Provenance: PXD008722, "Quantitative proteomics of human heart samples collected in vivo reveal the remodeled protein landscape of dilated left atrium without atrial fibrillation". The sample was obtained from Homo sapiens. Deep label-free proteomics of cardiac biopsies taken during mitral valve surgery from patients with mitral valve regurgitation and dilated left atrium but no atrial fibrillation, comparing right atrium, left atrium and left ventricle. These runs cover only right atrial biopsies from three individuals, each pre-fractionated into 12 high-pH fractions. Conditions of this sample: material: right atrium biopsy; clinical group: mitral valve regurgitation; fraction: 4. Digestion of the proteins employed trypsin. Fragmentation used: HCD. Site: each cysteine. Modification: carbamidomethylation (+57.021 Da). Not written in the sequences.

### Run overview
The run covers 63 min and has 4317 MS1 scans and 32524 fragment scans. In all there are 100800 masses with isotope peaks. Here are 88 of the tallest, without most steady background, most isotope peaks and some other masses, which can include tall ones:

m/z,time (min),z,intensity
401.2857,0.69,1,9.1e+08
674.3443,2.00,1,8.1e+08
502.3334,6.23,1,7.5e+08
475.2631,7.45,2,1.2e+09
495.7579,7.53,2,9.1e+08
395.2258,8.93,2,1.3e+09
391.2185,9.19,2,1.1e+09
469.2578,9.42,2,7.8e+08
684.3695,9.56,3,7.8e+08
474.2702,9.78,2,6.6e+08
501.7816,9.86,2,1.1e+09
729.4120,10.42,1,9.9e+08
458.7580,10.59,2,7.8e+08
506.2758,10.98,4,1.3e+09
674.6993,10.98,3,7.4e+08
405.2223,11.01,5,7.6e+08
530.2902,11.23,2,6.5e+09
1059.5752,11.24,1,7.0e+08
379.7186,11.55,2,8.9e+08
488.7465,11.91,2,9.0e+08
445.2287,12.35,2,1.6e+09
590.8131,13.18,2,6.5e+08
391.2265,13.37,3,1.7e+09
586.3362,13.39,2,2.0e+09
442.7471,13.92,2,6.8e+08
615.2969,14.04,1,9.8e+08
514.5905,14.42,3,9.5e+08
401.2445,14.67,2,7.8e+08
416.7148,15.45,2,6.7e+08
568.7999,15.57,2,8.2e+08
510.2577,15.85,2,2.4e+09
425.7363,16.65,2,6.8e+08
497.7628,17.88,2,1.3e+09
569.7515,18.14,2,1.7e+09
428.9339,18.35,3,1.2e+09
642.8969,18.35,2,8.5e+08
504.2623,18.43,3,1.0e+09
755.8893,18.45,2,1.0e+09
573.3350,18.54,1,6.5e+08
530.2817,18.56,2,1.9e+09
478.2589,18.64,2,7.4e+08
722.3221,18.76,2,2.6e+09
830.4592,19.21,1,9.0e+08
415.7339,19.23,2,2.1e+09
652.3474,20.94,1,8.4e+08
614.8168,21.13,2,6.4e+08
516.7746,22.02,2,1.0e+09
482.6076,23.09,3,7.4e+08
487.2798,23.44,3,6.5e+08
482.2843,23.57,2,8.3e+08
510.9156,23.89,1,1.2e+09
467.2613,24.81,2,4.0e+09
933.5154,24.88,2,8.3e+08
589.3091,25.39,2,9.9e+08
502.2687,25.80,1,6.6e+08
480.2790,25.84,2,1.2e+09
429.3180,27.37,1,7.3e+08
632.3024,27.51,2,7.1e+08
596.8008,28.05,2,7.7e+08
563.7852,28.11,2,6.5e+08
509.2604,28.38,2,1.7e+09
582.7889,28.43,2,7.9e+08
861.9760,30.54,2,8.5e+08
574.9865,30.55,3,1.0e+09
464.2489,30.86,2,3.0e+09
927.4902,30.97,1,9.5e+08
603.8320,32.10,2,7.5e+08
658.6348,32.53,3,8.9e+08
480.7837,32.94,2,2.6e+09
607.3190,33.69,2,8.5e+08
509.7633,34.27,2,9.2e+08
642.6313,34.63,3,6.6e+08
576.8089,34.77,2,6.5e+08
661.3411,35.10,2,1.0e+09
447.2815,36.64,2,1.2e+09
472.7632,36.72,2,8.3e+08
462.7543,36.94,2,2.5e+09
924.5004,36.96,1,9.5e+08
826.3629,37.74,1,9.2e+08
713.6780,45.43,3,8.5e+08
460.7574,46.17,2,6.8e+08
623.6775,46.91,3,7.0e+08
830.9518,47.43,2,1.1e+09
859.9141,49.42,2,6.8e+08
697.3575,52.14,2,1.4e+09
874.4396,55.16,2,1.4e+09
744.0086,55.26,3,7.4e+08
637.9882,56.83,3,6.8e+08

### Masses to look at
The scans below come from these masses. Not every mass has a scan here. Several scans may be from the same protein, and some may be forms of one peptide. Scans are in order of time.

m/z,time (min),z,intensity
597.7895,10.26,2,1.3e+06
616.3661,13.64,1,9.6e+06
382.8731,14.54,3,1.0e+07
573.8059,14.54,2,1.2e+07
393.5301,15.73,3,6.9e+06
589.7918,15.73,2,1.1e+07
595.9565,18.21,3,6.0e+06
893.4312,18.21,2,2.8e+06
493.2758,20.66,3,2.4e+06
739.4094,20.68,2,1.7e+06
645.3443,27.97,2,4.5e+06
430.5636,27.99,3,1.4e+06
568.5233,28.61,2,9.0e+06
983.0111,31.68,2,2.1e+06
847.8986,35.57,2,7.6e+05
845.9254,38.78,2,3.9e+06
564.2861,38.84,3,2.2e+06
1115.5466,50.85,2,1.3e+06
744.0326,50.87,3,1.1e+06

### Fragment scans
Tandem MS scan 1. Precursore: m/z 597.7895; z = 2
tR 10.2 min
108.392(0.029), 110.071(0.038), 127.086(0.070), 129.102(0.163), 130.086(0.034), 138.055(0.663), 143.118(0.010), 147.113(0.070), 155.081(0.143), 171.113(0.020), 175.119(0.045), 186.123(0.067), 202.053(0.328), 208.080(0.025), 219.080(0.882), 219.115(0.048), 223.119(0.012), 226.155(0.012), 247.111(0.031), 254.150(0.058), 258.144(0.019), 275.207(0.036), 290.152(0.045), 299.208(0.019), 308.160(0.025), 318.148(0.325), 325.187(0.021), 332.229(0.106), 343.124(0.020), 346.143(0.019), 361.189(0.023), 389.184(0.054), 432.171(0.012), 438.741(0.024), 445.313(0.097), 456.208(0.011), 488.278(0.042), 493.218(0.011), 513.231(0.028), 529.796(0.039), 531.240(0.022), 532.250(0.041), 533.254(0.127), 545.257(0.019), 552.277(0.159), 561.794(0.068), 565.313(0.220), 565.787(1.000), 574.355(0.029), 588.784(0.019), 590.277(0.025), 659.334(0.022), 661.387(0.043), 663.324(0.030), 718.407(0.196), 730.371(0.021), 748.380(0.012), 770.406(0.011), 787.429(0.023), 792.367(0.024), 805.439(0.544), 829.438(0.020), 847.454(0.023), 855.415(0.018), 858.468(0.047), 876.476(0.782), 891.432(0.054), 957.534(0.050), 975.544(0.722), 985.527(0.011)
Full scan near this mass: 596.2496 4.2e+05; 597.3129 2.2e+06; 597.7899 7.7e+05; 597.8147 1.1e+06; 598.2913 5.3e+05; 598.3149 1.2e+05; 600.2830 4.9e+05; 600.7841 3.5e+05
Top hit: M[Oxidation]RVEAVGCTR (0.90)
What each peak is: y1 175.12, y4 493.22, y6 663.32, y7 792.37, y8 891.43, b4 532.25, b8-64 855.42, p-64(2+) 565.79, p-18(2+) 588.78
Likely co-fragmented peptide: AM[Oxidation]VASGSELGKK (2+, m/z 597.31): y1 147.11, b2 219.08, y2 275.21, b3 318.15, y3 332.23, b4 389.18, y4 445.31, y5 574.36, y6 661.39, y7 718.41, y8 805.44, y9 876.48, y10 975.54

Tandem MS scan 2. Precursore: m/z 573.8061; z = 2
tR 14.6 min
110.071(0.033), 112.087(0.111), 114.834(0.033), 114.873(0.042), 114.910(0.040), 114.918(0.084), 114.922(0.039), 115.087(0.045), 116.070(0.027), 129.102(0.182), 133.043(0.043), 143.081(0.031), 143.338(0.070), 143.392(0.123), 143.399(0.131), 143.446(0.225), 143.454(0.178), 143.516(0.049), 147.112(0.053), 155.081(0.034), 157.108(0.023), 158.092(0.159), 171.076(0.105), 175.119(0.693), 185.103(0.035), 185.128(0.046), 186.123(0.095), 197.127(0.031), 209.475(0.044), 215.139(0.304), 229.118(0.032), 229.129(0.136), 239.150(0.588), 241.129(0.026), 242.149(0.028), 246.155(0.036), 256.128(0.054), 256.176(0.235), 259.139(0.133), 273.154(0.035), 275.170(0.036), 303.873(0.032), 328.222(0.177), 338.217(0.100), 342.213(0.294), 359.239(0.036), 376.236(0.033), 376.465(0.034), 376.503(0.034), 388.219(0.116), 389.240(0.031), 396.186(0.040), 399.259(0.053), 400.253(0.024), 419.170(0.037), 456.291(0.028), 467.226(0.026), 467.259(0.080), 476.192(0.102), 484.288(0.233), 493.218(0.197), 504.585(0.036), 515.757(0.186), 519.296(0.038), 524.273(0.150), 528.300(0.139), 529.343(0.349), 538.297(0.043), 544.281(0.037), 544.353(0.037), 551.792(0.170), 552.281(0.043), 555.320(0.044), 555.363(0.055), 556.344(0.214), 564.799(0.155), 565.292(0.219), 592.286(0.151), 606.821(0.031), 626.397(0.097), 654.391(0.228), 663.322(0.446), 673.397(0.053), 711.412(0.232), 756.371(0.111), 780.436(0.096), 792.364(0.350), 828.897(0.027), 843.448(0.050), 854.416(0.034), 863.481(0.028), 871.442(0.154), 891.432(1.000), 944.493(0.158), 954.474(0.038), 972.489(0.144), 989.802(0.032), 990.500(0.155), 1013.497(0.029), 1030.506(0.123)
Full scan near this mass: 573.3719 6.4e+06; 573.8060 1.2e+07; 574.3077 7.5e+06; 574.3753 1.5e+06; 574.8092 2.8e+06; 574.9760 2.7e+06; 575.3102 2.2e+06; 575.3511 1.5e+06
Top hit: VRVEAVGCTR (0.99)
What each peak is: y1 175.12, y4 493.22, y5 592.29, y6 663.32, y7 792.36, y8 891.43, y9(2+) 524.27, b2 256.18, b4 484.29, b5 555.32, b6 654.39, b7 711.41, b8 871.44, b9 972.49, y1-18 157.11, y1-17 158.09, y2-17 259.14, y3-17 419.17, y4-17 476.19, y9-17 1030.51, y9-17(2+) 515.76, b2-17 239.15, b3-17 338.22, b4-17 467.26, b5-17 538.30, b8-17 854.42, b9-18 954.47, a4 456.29, a6 626.40, a8 843.45, a9 944.49, p-18(2+) 564.80, p-17(2+) 565.29, int VE 229.12, R-17 immonium 112.09, C(cam) immonium 133.04

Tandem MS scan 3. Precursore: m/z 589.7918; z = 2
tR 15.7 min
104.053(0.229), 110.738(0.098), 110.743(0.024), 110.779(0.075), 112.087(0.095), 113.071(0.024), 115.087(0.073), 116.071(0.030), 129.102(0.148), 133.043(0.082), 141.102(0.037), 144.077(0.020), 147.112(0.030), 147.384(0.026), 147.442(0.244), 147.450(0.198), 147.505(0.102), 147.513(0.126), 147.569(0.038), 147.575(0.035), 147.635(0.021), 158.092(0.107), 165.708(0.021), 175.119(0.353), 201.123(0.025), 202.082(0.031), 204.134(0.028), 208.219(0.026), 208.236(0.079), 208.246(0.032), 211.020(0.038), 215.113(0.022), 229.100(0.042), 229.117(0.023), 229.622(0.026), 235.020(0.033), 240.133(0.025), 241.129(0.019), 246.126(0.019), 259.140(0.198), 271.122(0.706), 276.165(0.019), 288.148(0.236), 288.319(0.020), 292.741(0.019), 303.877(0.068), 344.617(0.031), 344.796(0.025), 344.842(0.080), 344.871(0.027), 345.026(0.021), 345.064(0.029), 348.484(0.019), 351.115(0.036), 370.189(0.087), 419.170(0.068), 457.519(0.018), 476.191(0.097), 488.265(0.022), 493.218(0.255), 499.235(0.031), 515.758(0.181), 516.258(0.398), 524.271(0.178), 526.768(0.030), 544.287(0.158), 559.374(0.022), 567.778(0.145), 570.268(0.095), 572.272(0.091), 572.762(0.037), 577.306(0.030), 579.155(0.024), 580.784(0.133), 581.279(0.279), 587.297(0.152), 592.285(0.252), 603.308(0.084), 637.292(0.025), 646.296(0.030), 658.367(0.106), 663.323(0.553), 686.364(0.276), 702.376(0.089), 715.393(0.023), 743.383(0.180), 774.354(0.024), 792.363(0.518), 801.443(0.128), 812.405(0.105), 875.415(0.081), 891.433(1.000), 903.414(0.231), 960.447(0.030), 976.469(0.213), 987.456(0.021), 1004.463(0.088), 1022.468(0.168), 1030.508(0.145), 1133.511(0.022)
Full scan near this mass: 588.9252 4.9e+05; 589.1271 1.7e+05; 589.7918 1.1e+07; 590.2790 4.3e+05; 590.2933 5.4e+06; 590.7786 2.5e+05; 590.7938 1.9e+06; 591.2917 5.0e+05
Relative to scan 1, this peptide measures about 16.00 Da lighter. Recurring here: scan 1's y1, y4, y6, y7 and y8. Shifted by that mass: that scan's b4 to 516.26.
Top hit: MRVEAVGCTR (0.99)
What each peak is: y1 175.12, y2 276.17, y4 493.22, y5 592.29, y6 663.32, y7 792.36, y8 891.43, y9(2+) 524.27, b2 288.15, b4 516.26, b5 587.30, b6 686.36, b7 743.38, b8 903.41, b9 1004.46, y1-17 158.09, y2-17 259.14, y3-17 419.17, y4-17 476.19, y6-17 646.30, y7-18 774.35, y9-17 1030.51, y9-17(2+) 515.76, b2-17 271.12, b3-17 370.19, b4-17 499.24, b5-17 570.27, a4 488.27, a6 658.37, a7 715.39, a8 875.42, a9 976.47, p-18(2+) 580.78, p-17(2+) 581.28, int VE-28 201.12, int VE 229.12, M immonium 104.05, R-17 immonium 112.09, C(cam) immonium 133.04

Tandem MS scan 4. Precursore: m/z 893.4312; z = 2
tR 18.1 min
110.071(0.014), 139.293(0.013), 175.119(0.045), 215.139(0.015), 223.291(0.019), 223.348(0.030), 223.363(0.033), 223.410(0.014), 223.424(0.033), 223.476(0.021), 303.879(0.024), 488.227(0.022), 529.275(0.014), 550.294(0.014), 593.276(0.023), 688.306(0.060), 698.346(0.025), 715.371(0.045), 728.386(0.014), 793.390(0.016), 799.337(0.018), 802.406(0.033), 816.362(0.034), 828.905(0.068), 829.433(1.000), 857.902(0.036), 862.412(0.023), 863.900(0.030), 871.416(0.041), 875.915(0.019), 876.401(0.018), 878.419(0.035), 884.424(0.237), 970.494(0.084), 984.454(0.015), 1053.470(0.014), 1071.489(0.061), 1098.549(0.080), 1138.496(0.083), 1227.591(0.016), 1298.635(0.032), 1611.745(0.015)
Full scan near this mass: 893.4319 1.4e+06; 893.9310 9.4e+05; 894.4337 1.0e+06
Top hit: EAMRAEGAPASPPSTGTR (0.99)
What each peak is: y1 175.12, y7 715.37, y8 802.41, y10 970.49, y12 1098.55, y13 1227.59, y14 1298.64, y16(2+) 793.39, y17(2+) 828.91, b4 488.23, b6 688.31, b8 816.36, b10 984.45, b11 1071.49, b17 1611.75, y7-17 698.35, b8-17 799.34, b11-18 1053.47, p-18(2+) 884.42

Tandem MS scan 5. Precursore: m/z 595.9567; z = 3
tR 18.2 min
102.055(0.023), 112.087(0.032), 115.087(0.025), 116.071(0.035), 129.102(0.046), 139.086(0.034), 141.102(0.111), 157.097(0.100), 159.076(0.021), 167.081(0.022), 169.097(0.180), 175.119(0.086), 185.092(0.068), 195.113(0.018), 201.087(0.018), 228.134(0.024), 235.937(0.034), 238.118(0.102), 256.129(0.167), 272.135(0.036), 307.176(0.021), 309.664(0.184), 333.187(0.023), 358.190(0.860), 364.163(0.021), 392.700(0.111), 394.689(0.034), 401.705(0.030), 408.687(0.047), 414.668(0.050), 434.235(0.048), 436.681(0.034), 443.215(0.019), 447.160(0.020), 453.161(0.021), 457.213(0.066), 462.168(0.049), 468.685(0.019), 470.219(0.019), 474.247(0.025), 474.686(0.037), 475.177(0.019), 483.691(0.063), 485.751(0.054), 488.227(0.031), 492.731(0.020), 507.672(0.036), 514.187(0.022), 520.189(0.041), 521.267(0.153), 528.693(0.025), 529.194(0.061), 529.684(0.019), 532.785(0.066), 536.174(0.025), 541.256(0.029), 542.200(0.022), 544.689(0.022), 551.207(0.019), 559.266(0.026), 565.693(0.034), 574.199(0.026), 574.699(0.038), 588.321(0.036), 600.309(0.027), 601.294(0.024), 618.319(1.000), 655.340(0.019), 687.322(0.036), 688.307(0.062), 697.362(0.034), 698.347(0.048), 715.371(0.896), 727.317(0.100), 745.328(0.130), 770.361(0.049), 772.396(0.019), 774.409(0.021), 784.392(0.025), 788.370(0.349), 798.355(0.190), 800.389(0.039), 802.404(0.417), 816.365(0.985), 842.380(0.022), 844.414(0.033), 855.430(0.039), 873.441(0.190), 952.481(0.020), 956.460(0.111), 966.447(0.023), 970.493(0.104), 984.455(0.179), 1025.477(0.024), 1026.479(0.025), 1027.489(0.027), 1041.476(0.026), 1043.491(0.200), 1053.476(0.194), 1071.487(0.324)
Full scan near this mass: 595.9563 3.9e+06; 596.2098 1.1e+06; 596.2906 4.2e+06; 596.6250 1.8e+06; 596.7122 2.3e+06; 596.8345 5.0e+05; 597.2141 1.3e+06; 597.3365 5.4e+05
Same neutral mass as scan 4, at another charge and at about the same time. The peaks in common include scan 4's b6, b8, b10, b11, y1, y7, y8 and y10.
Top hit: EAMRAEGAPASPPSTGTR (0.99)
What each peak is: y1 175.12, y3 333.19, y4 434.24, y5 521.27, y6 618.32, y6(2+) 309.66, y7 715.37, y7(2+) 358.19, y8 802.40, y8(2+) 401.71, y9 873.44, y10 970.49, y10(2+) 485.75, b2 201.09, b4 488.23, b5 559.27, b6 688.31, b7 745.33, b8 816.37, b8(2+) 408.69, b9(2+) 457.21, b10 984.46, b10(2+) 492.73, b11 1071.49, y6-18 600.31, y6-17 601.29, y7-18 697.36, y7-17 698.35, y8-18 784.39, y8-18(2+) 392.70, y9-18 855.43, y10-18 952.48, b4-18 470.22, b5-18 541.26, b7-18 727.32, b7-18(2+) 364.16, b8-18 798.36, b10-18 966.45, b11-18 1053.48, a1 102.06, a8 788.37, a10 956.46, a11 1043.49, int AP-28 141.10, int SP-28 157.10, int AS 159.08, int SP-18 167.08, int AP 169.10, int SP 185.09, int PP 195.11, int PAS-18 238.12, int PAS 256.13, R-17 immonium 112.09

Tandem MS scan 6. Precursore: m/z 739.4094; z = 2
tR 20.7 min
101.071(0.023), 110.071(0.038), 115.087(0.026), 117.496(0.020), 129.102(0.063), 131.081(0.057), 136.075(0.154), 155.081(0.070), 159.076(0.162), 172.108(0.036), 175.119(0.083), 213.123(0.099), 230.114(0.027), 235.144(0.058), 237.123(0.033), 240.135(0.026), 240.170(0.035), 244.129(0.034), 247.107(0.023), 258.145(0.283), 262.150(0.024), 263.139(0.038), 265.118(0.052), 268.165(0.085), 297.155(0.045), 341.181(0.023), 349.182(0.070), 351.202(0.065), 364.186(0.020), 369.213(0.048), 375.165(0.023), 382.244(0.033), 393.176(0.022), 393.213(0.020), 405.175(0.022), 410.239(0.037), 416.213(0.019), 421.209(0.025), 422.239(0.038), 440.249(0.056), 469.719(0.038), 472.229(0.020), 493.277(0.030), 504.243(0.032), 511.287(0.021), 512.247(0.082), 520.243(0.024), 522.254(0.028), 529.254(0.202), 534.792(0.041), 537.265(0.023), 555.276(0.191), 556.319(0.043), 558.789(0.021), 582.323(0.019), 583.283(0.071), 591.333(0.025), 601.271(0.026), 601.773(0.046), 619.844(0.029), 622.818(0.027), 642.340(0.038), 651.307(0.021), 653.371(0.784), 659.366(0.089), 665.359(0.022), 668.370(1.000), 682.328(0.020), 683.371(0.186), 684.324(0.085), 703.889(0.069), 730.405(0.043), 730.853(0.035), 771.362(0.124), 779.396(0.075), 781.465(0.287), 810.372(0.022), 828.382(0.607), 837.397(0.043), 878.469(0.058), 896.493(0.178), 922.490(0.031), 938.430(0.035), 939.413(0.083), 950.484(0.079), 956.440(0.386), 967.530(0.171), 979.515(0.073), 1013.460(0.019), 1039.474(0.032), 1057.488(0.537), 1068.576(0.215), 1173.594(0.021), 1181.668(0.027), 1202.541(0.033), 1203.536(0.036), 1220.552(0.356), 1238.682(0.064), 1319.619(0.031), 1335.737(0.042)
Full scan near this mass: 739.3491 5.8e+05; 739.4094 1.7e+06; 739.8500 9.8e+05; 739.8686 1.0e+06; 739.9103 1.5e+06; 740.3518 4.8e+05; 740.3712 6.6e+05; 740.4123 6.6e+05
Top hit: AAPGLTAN[Deamidated]KPPAAAAR (0.99)
What each peak is: y1 175.12, y6 556.32, y7 653.37, y8 781.47, y9 896.49, y10 967.53, y11 1068.58, y11(2+) 534.79, y12 1181.67, y12(2+) 591.33, y13 1238.68, y13(2+) 619.84, y14 1335.74, y14(2+) 668.37, y15(2+) 703.89, b3 240.14, b4 297.16, b5 410.24, b6 511.29, b7 582.32, b10 922.49, y14-18(2+) 659.37, b6-18 493.28, a2 115.09, a5 382.24, p-18(2+) 730.41, int PGL 268.17, int N[Deamidated]KP 341.18, int PGLT 369.21, int TAN[Deamidated]K 416.21, int PGLTA 440.25, int PGLTAN[Deamidated] 555.28

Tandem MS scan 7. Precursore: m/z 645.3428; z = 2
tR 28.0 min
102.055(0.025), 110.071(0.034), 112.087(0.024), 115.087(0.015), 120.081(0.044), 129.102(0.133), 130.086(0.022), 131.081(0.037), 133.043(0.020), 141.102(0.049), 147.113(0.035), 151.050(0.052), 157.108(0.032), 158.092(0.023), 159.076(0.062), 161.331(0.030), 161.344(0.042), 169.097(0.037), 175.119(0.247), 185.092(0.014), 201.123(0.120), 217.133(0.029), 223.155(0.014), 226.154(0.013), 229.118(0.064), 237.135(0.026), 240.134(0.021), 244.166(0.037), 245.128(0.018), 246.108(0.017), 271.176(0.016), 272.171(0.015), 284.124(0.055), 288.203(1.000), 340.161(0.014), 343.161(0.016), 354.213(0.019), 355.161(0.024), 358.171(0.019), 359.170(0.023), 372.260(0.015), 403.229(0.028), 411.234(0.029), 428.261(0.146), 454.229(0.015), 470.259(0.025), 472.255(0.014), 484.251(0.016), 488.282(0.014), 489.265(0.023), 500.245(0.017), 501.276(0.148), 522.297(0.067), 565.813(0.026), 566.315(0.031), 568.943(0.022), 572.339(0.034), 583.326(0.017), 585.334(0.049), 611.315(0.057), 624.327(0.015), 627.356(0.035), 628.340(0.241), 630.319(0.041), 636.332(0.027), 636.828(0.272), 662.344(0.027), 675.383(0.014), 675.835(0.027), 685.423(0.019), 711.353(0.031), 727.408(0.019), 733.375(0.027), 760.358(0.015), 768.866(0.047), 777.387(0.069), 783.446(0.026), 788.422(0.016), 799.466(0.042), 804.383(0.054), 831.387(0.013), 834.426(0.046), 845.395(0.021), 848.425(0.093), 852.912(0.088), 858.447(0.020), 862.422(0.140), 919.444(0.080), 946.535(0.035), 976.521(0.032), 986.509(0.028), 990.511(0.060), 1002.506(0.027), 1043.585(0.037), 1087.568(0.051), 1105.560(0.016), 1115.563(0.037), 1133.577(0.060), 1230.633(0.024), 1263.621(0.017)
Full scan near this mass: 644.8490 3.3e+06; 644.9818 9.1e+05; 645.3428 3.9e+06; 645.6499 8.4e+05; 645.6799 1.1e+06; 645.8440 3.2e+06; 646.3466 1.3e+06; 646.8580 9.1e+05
Top hit: RFQMVAEGPVR (0.99)
What each peak is: y1 175.12, y4 428.26, y6 628.34, y7 727.41, y8 858.45, y9 986.51, y10 1133.58, b5 662.34, b6 733.38, b7 862.42, b8 919.44, b10 1115.56, y1-18 157.11, y1-17 158.09, y3-17 354.21, y4-17 411.23, y6-17 611.32, b7-17 845.40, a7 834.43, a10 1087.57, p-18(2+) 636.33, p-17(2+) 636.83, int EGP 284.12, int AEGP 355.16, E immonium 102.06, R-17 immonium 112.09, F immonium 120.08

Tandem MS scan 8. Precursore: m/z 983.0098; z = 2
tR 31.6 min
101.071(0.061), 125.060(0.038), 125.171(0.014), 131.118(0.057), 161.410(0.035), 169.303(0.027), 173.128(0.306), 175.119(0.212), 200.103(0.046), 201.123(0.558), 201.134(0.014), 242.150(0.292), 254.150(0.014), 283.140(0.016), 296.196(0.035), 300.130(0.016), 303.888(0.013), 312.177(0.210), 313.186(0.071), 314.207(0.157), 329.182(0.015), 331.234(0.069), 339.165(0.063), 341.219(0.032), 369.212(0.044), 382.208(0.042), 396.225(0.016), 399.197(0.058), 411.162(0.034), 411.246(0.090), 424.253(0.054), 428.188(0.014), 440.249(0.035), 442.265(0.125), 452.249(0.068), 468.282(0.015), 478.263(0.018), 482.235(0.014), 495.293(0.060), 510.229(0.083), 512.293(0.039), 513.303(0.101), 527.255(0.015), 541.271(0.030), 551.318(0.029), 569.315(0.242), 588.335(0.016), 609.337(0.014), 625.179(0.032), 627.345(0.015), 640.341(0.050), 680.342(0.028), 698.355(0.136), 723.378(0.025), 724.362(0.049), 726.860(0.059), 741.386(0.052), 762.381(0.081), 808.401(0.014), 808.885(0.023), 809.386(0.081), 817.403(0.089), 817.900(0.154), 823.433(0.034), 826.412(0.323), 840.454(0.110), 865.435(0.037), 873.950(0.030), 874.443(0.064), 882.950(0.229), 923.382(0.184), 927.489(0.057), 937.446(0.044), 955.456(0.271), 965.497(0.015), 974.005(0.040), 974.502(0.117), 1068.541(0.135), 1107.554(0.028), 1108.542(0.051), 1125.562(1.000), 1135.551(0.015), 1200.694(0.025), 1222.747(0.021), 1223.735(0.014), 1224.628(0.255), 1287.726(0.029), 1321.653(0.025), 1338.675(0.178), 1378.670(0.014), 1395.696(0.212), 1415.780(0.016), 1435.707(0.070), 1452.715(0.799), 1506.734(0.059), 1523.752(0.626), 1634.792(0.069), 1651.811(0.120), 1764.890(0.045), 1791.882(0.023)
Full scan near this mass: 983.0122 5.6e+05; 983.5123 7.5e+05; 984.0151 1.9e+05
Top hit: TVLQAGGNVGLEQEGTVHR (0.99)
What each peak is: y1 175.12, y2 312.18, y3 411.25, y4 512.29, y5 569.32, y6 698.36, y7 826.41, y8 955.46, y9 1068.54, y10 1125.56, y11 1224.63, y12 1338.68, y13 1395.70, y14 1452.72, y14(2+) 726.86, y15 1523.75, y15(2+) 762.38, y16 1651.81, y17 1764.89, y17(2+) 882.95, b2 201.12, b3 314.21, b4 442.27, b5 513.30, b7 627.35, b8 741.39, b9 840.45, y6-18 680.34, y7-18 808.40, y7-17 809.39, y8-18 937.45, y10-18 1107.55, y10-17 1108.54, y12-17 1321.65, y15-17 1506.73, y16-17 1634.79, y16-18(2+) 817.40, y16-17(2+) 817.90, y17-18(2+) 873.95, y17-17(2+) 874.44, b3-18 296.20, b4-18 424.25, b5-18 495.29, b7-18 609.34, b8-18 723.38, b8-17 724.36, b9-17 823.43, b15-18 1435.71, a2 173.13, p-18(2+) 974.01, p-17(2+) 974.50, int QA 200.10, int LQ 242.15, int AGGN 300.13, int LQA 313.19, int VLQ 341.22, Q immonium 101.07

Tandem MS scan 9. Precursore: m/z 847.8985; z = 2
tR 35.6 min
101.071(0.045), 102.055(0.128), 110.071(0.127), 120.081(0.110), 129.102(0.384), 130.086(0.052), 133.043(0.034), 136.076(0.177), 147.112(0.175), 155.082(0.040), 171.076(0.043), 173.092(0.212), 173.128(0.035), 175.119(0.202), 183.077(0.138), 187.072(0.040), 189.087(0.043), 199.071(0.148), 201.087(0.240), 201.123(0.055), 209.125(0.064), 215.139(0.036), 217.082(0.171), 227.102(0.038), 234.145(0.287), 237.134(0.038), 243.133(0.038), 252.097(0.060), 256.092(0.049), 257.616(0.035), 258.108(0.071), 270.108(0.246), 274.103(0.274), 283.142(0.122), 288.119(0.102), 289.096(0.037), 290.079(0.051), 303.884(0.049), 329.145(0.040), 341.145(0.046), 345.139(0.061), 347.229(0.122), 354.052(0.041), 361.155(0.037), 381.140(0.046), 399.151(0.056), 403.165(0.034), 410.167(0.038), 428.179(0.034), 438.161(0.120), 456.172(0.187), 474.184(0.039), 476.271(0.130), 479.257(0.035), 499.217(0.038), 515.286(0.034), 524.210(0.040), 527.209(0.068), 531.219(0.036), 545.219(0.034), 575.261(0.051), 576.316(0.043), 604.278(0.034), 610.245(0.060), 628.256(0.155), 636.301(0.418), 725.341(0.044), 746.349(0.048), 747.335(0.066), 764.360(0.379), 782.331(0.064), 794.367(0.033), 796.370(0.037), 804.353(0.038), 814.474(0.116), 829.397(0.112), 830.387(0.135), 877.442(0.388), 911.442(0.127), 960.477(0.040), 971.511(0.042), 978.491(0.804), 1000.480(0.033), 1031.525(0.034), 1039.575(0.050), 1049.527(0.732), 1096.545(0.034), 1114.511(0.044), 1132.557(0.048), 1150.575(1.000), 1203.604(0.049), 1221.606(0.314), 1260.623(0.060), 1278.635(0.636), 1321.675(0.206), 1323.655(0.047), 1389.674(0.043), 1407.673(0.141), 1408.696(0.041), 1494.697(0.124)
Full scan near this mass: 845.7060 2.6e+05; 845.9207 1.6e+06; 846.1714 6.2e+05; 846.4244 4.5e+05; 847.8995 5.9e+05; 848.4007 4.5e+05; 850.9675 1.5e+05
Top hit: EASEGATATLQCELSK (0.99)
What each peak is: y1 147.11, y2 234.15, y3 347.23, y4 476.27, y5 636.30, y6 764.36, y7 877.44, y8 978.49, y9 1049.53, y10 1150.58, y11 1221.61, y12 1278.64, y13 1407.67, y14 1494.70, b2 201.09, b3 288.12, b5 474.18, b6 545.22, y1-18 129.10, y1-17 130.09, y6-18 746.35, y6-17 747.34, y8-18 960.48, y9-18 1031.53, y10-18 1132.56, y11-18 1203.60, y12-18 1260.62, y13-18 1389.67, b2-18 183.08, b3-18 270.11, b4-18 399.15, b5-18 456.17, b6-18 527.21, b7-18 628.26, a1 102.06, a2 173.09, int LS-28 173.13, int EG 187.07, int SE-28 189.09, int SE-18 199.07, int LS 201.12, int TL 215.14, int SE 217.08, int EL 243.13, int SEG-18 256.09, int EGA 258.11, int SEG 274.10, int QC 289.10, int CE 290.08, int ASEG 345.14, int CEL 403.17, int LQCE 531.22, Q immonium 101.07, C(cam) immonium 133.04

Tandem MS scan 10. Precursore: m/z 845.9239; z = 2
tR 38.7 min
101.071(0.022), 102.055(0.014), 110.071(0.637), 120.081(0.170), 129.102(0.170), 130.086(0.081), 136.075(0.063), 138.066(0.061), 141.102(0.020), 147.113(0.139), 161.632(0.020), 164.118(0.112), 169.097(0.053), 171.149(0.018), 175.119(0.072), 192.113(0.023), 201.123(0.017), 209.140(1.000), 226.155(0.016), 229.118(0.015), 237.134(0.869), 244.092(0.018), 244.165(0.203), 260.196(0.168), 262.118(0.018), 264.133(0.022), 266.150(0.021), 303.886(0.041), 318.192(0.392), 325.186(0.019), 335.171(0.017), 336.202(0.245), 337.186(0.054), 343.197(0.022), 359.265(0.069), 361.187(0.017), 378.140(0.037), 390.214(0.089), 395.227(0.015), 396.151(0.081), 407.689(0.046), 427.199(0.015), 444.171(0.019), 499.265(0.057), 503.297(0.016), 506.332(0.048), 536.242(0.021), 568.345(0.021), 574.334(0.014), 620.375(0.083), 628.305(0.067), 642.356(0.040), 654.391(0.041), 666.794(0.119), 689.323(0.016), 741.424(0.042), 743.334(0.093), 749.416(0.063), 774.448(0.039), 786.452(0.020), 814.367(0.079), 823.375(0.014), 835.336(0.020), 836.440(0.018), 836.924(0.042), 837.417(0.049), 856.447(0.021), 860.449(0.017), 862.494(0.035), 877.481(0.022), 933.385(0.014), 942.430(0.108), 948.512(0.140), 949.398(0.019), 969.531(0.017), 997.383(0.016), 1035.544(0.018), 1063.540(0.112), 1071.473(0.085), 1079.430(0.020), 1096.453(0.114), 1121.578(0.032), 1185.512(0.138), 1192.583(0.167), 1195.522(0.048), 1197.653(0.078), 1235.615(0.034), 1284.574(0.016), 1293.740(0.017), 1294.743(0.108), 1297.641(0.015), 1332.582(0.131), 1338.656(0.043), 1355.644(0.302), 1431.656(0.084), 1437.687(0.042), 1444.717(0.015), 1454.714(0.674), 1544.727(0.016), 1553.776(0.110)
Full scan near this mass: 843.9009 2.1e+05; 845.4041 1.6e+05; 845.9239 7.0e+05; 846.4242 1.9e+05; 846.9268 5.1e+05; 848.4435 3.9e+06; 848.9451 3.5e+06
Top hit: HVVYEDAQENFVLK (0.99)
What each peak is: y1 147.11, y2 260.20, y3 359.27, y4 506.33, y5 620.38, y6 749.42, y7 877.48, y8 948.51, y9 1063.54, y10 1192.58, y11 1355.64, y12 1454.71, y13 1553.78, b2 237.13, b3 336.20, b4 499.27, b5 628.31, b6 743.33, b7 814.37, b7(2+) 407.69, b8 942.43, b9 1071.47, b9(2+) 536.24, b10 1185.51, b11 1332.58, b11(2+) 666.79, b12 1431.66, b13 1544.73, y1-18 129.10, y1-17 130.09, y7-17 860.45, y12-17 1437.69, b3-18 318.19, a2 209.14, p-18(2+) 836.92, p-17(2+) 837.42, int EN 244.09, int NF 262.12, int NFV 361.19, int EDAQ 444.17, Q immonium 101.07, E immonium 102.06, H immonium 110.07, F immonium 120.08, Y immonium 136.08

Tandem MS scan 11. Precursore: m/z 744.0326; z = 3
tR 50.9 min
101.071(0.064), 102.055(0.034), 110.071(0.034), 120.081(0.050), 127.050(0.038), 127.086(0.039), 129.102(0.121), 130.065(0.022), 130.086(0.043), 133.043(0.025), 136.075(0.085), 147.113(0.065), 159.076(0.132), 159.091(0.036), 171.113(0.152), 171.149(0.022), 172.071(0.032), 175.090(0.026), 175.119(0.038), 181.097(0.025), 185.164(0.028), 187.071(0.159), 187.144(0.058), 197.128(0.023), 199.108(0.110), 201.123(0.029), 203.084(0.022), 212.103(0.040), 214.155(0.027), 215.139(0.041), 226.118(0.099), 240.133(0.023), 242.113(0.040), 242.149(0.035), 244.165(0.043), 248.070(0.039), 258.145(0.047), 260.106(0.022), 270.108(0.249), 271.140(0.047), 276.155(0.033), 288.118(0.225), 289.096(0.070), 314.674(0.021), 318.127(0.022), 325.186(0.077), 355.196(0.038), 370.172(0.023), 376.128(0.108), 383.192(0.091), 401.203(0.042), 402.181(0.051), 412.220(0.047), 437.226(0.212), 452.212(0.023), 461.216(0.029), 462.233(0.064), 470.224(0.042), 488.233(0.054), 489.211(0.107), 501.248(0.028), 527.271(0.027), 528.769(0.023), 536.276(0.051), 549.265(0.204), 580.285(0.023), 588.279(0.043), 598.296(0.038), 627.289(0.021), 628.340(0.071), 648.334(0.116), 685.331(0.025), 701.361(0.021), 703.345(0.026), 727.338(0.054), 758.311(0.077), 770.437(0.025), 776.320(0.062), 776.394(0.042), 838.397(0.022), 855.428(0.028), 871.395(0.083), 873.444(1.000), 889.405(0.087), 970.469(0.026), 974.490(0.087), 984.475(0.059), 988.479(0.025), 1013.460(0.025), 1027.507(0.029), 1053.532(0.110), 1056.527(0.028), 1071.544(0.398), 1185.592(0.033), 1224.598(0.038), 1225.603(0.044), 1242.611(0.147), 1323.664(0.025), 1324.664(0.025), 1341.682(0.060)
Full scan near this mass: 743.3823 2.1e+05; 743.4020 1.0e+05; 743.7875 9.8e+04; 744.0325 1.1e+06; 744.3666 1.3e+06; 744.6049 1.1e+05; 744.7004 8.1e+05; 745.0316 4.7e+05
Top hit: DATLSCQIVGNPTPQVSWEK (0.99)
What each peak is: y1 147.11, y2 276.16, y3 462.23, y4 549.27, y5 648.33, y6 776.39, y7 873.44, y7(2+) 437.23, y8 974.49, y9 1071.54, y9(2+) 536.28, y10 1185.59, y11 1242.61, y12 1341.68, b2 187.07, b3 288.12, b4 401.20, b5 488.23, b7 776.32, b8 889.41, b9 988.48, y1-18 129.10, y1-17 130.09, y2-18 258.15, y7-18 855.43, y9-18 1053.53, y9-18(2+) 527.27, y11-18 1224.60, y12-18 1323.66, b3-18 270.11, b4-18 383.19, b5-18 470.22, b7-18 758.31, b8-18 871.40, b9-18 970.47, a2 159.08, int PT-28 171.11, int GN 172.07, int PT-18 181.10, int TL-28 187.14, int TL-18 197.13, int PT 199.11, int LS 201.12, int NP 212.10, int QI-28 214.16, int TL 215.14, int PQ 226.12, int QI 242.15, int SC 248.07, int VGN 271.14, int CQ 289.10, int PQV 325.19, int GNPT 370.17, int SCQ 376.13, int CQI 402.18, int PQVS 412.22, int LSCQ 489.21, int CQIV 501.25, int PQVSW 598.30, int PQVSWE 727.34, Q immonium 101.07, E immonium 102.06, C(cam) immonium 133.04, W immonium 159.09, y11-18+i 1225.60, y12-18+i 1324.66

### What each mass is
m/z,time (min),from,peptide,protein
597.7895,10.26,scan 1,M[Oxidation]RVEAVGCTR,a variant or close relative of OBSCN
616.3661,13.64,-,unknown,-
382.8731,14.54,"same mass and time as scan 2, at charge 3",VRVEAVGCTR,OBSCN
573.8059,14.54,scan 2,VRVEAVGCTR,OBSCN
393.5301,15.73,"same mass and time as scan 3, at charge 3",MRVEAVGCTR,a variant or close relative of OBSCN
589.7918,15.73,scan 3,MRVEAVGCTR,a variant or close relative of OBSCN
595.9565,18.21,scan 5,EAMRAEGAPASPPSTGTR,OBSCN
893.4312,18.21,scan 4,EAMRAEGAPASPPSTGTR,OBSCN
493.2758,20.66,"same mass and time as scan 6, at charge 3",AAPGLTAN[Deamidated]KPPAAAAR,OBSCN
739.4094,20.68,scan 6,AAPGLTAN[Deamidated]KPPAAAAR,OBSCN
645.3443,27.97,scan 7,RFQMVAEGPVR,OBSCN
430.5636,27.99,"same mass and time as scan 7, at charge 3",RFQMVAEGPVR,OBSCN
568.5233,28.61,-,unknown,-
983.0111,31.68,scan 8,TVLQAGGNVGLEQEGTVHR,OBSCN
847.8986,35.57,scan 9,EASEGATATLQCELSK,a variant or close relative of OBSCN
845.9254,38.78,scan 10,HVVYEDAQENFVLK,OBSCN
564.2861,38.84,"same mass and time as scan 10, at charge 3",HVVYEDAQENFVLK,OBSCN
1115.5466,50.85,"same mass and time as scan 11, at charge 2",DATLSCQIVGNPTPQVSWEK,OBSCN
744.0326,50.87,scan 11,DATLSCQIVGNPTPQVSWEK,OBSCN

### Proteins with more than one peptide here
- Scans 1, 2, 3, 4, 5, 6, 7, 8, 9, 10 and 11: 9 peptides of Obscurin (OBSCN, Q5VST9) or of its close relatives.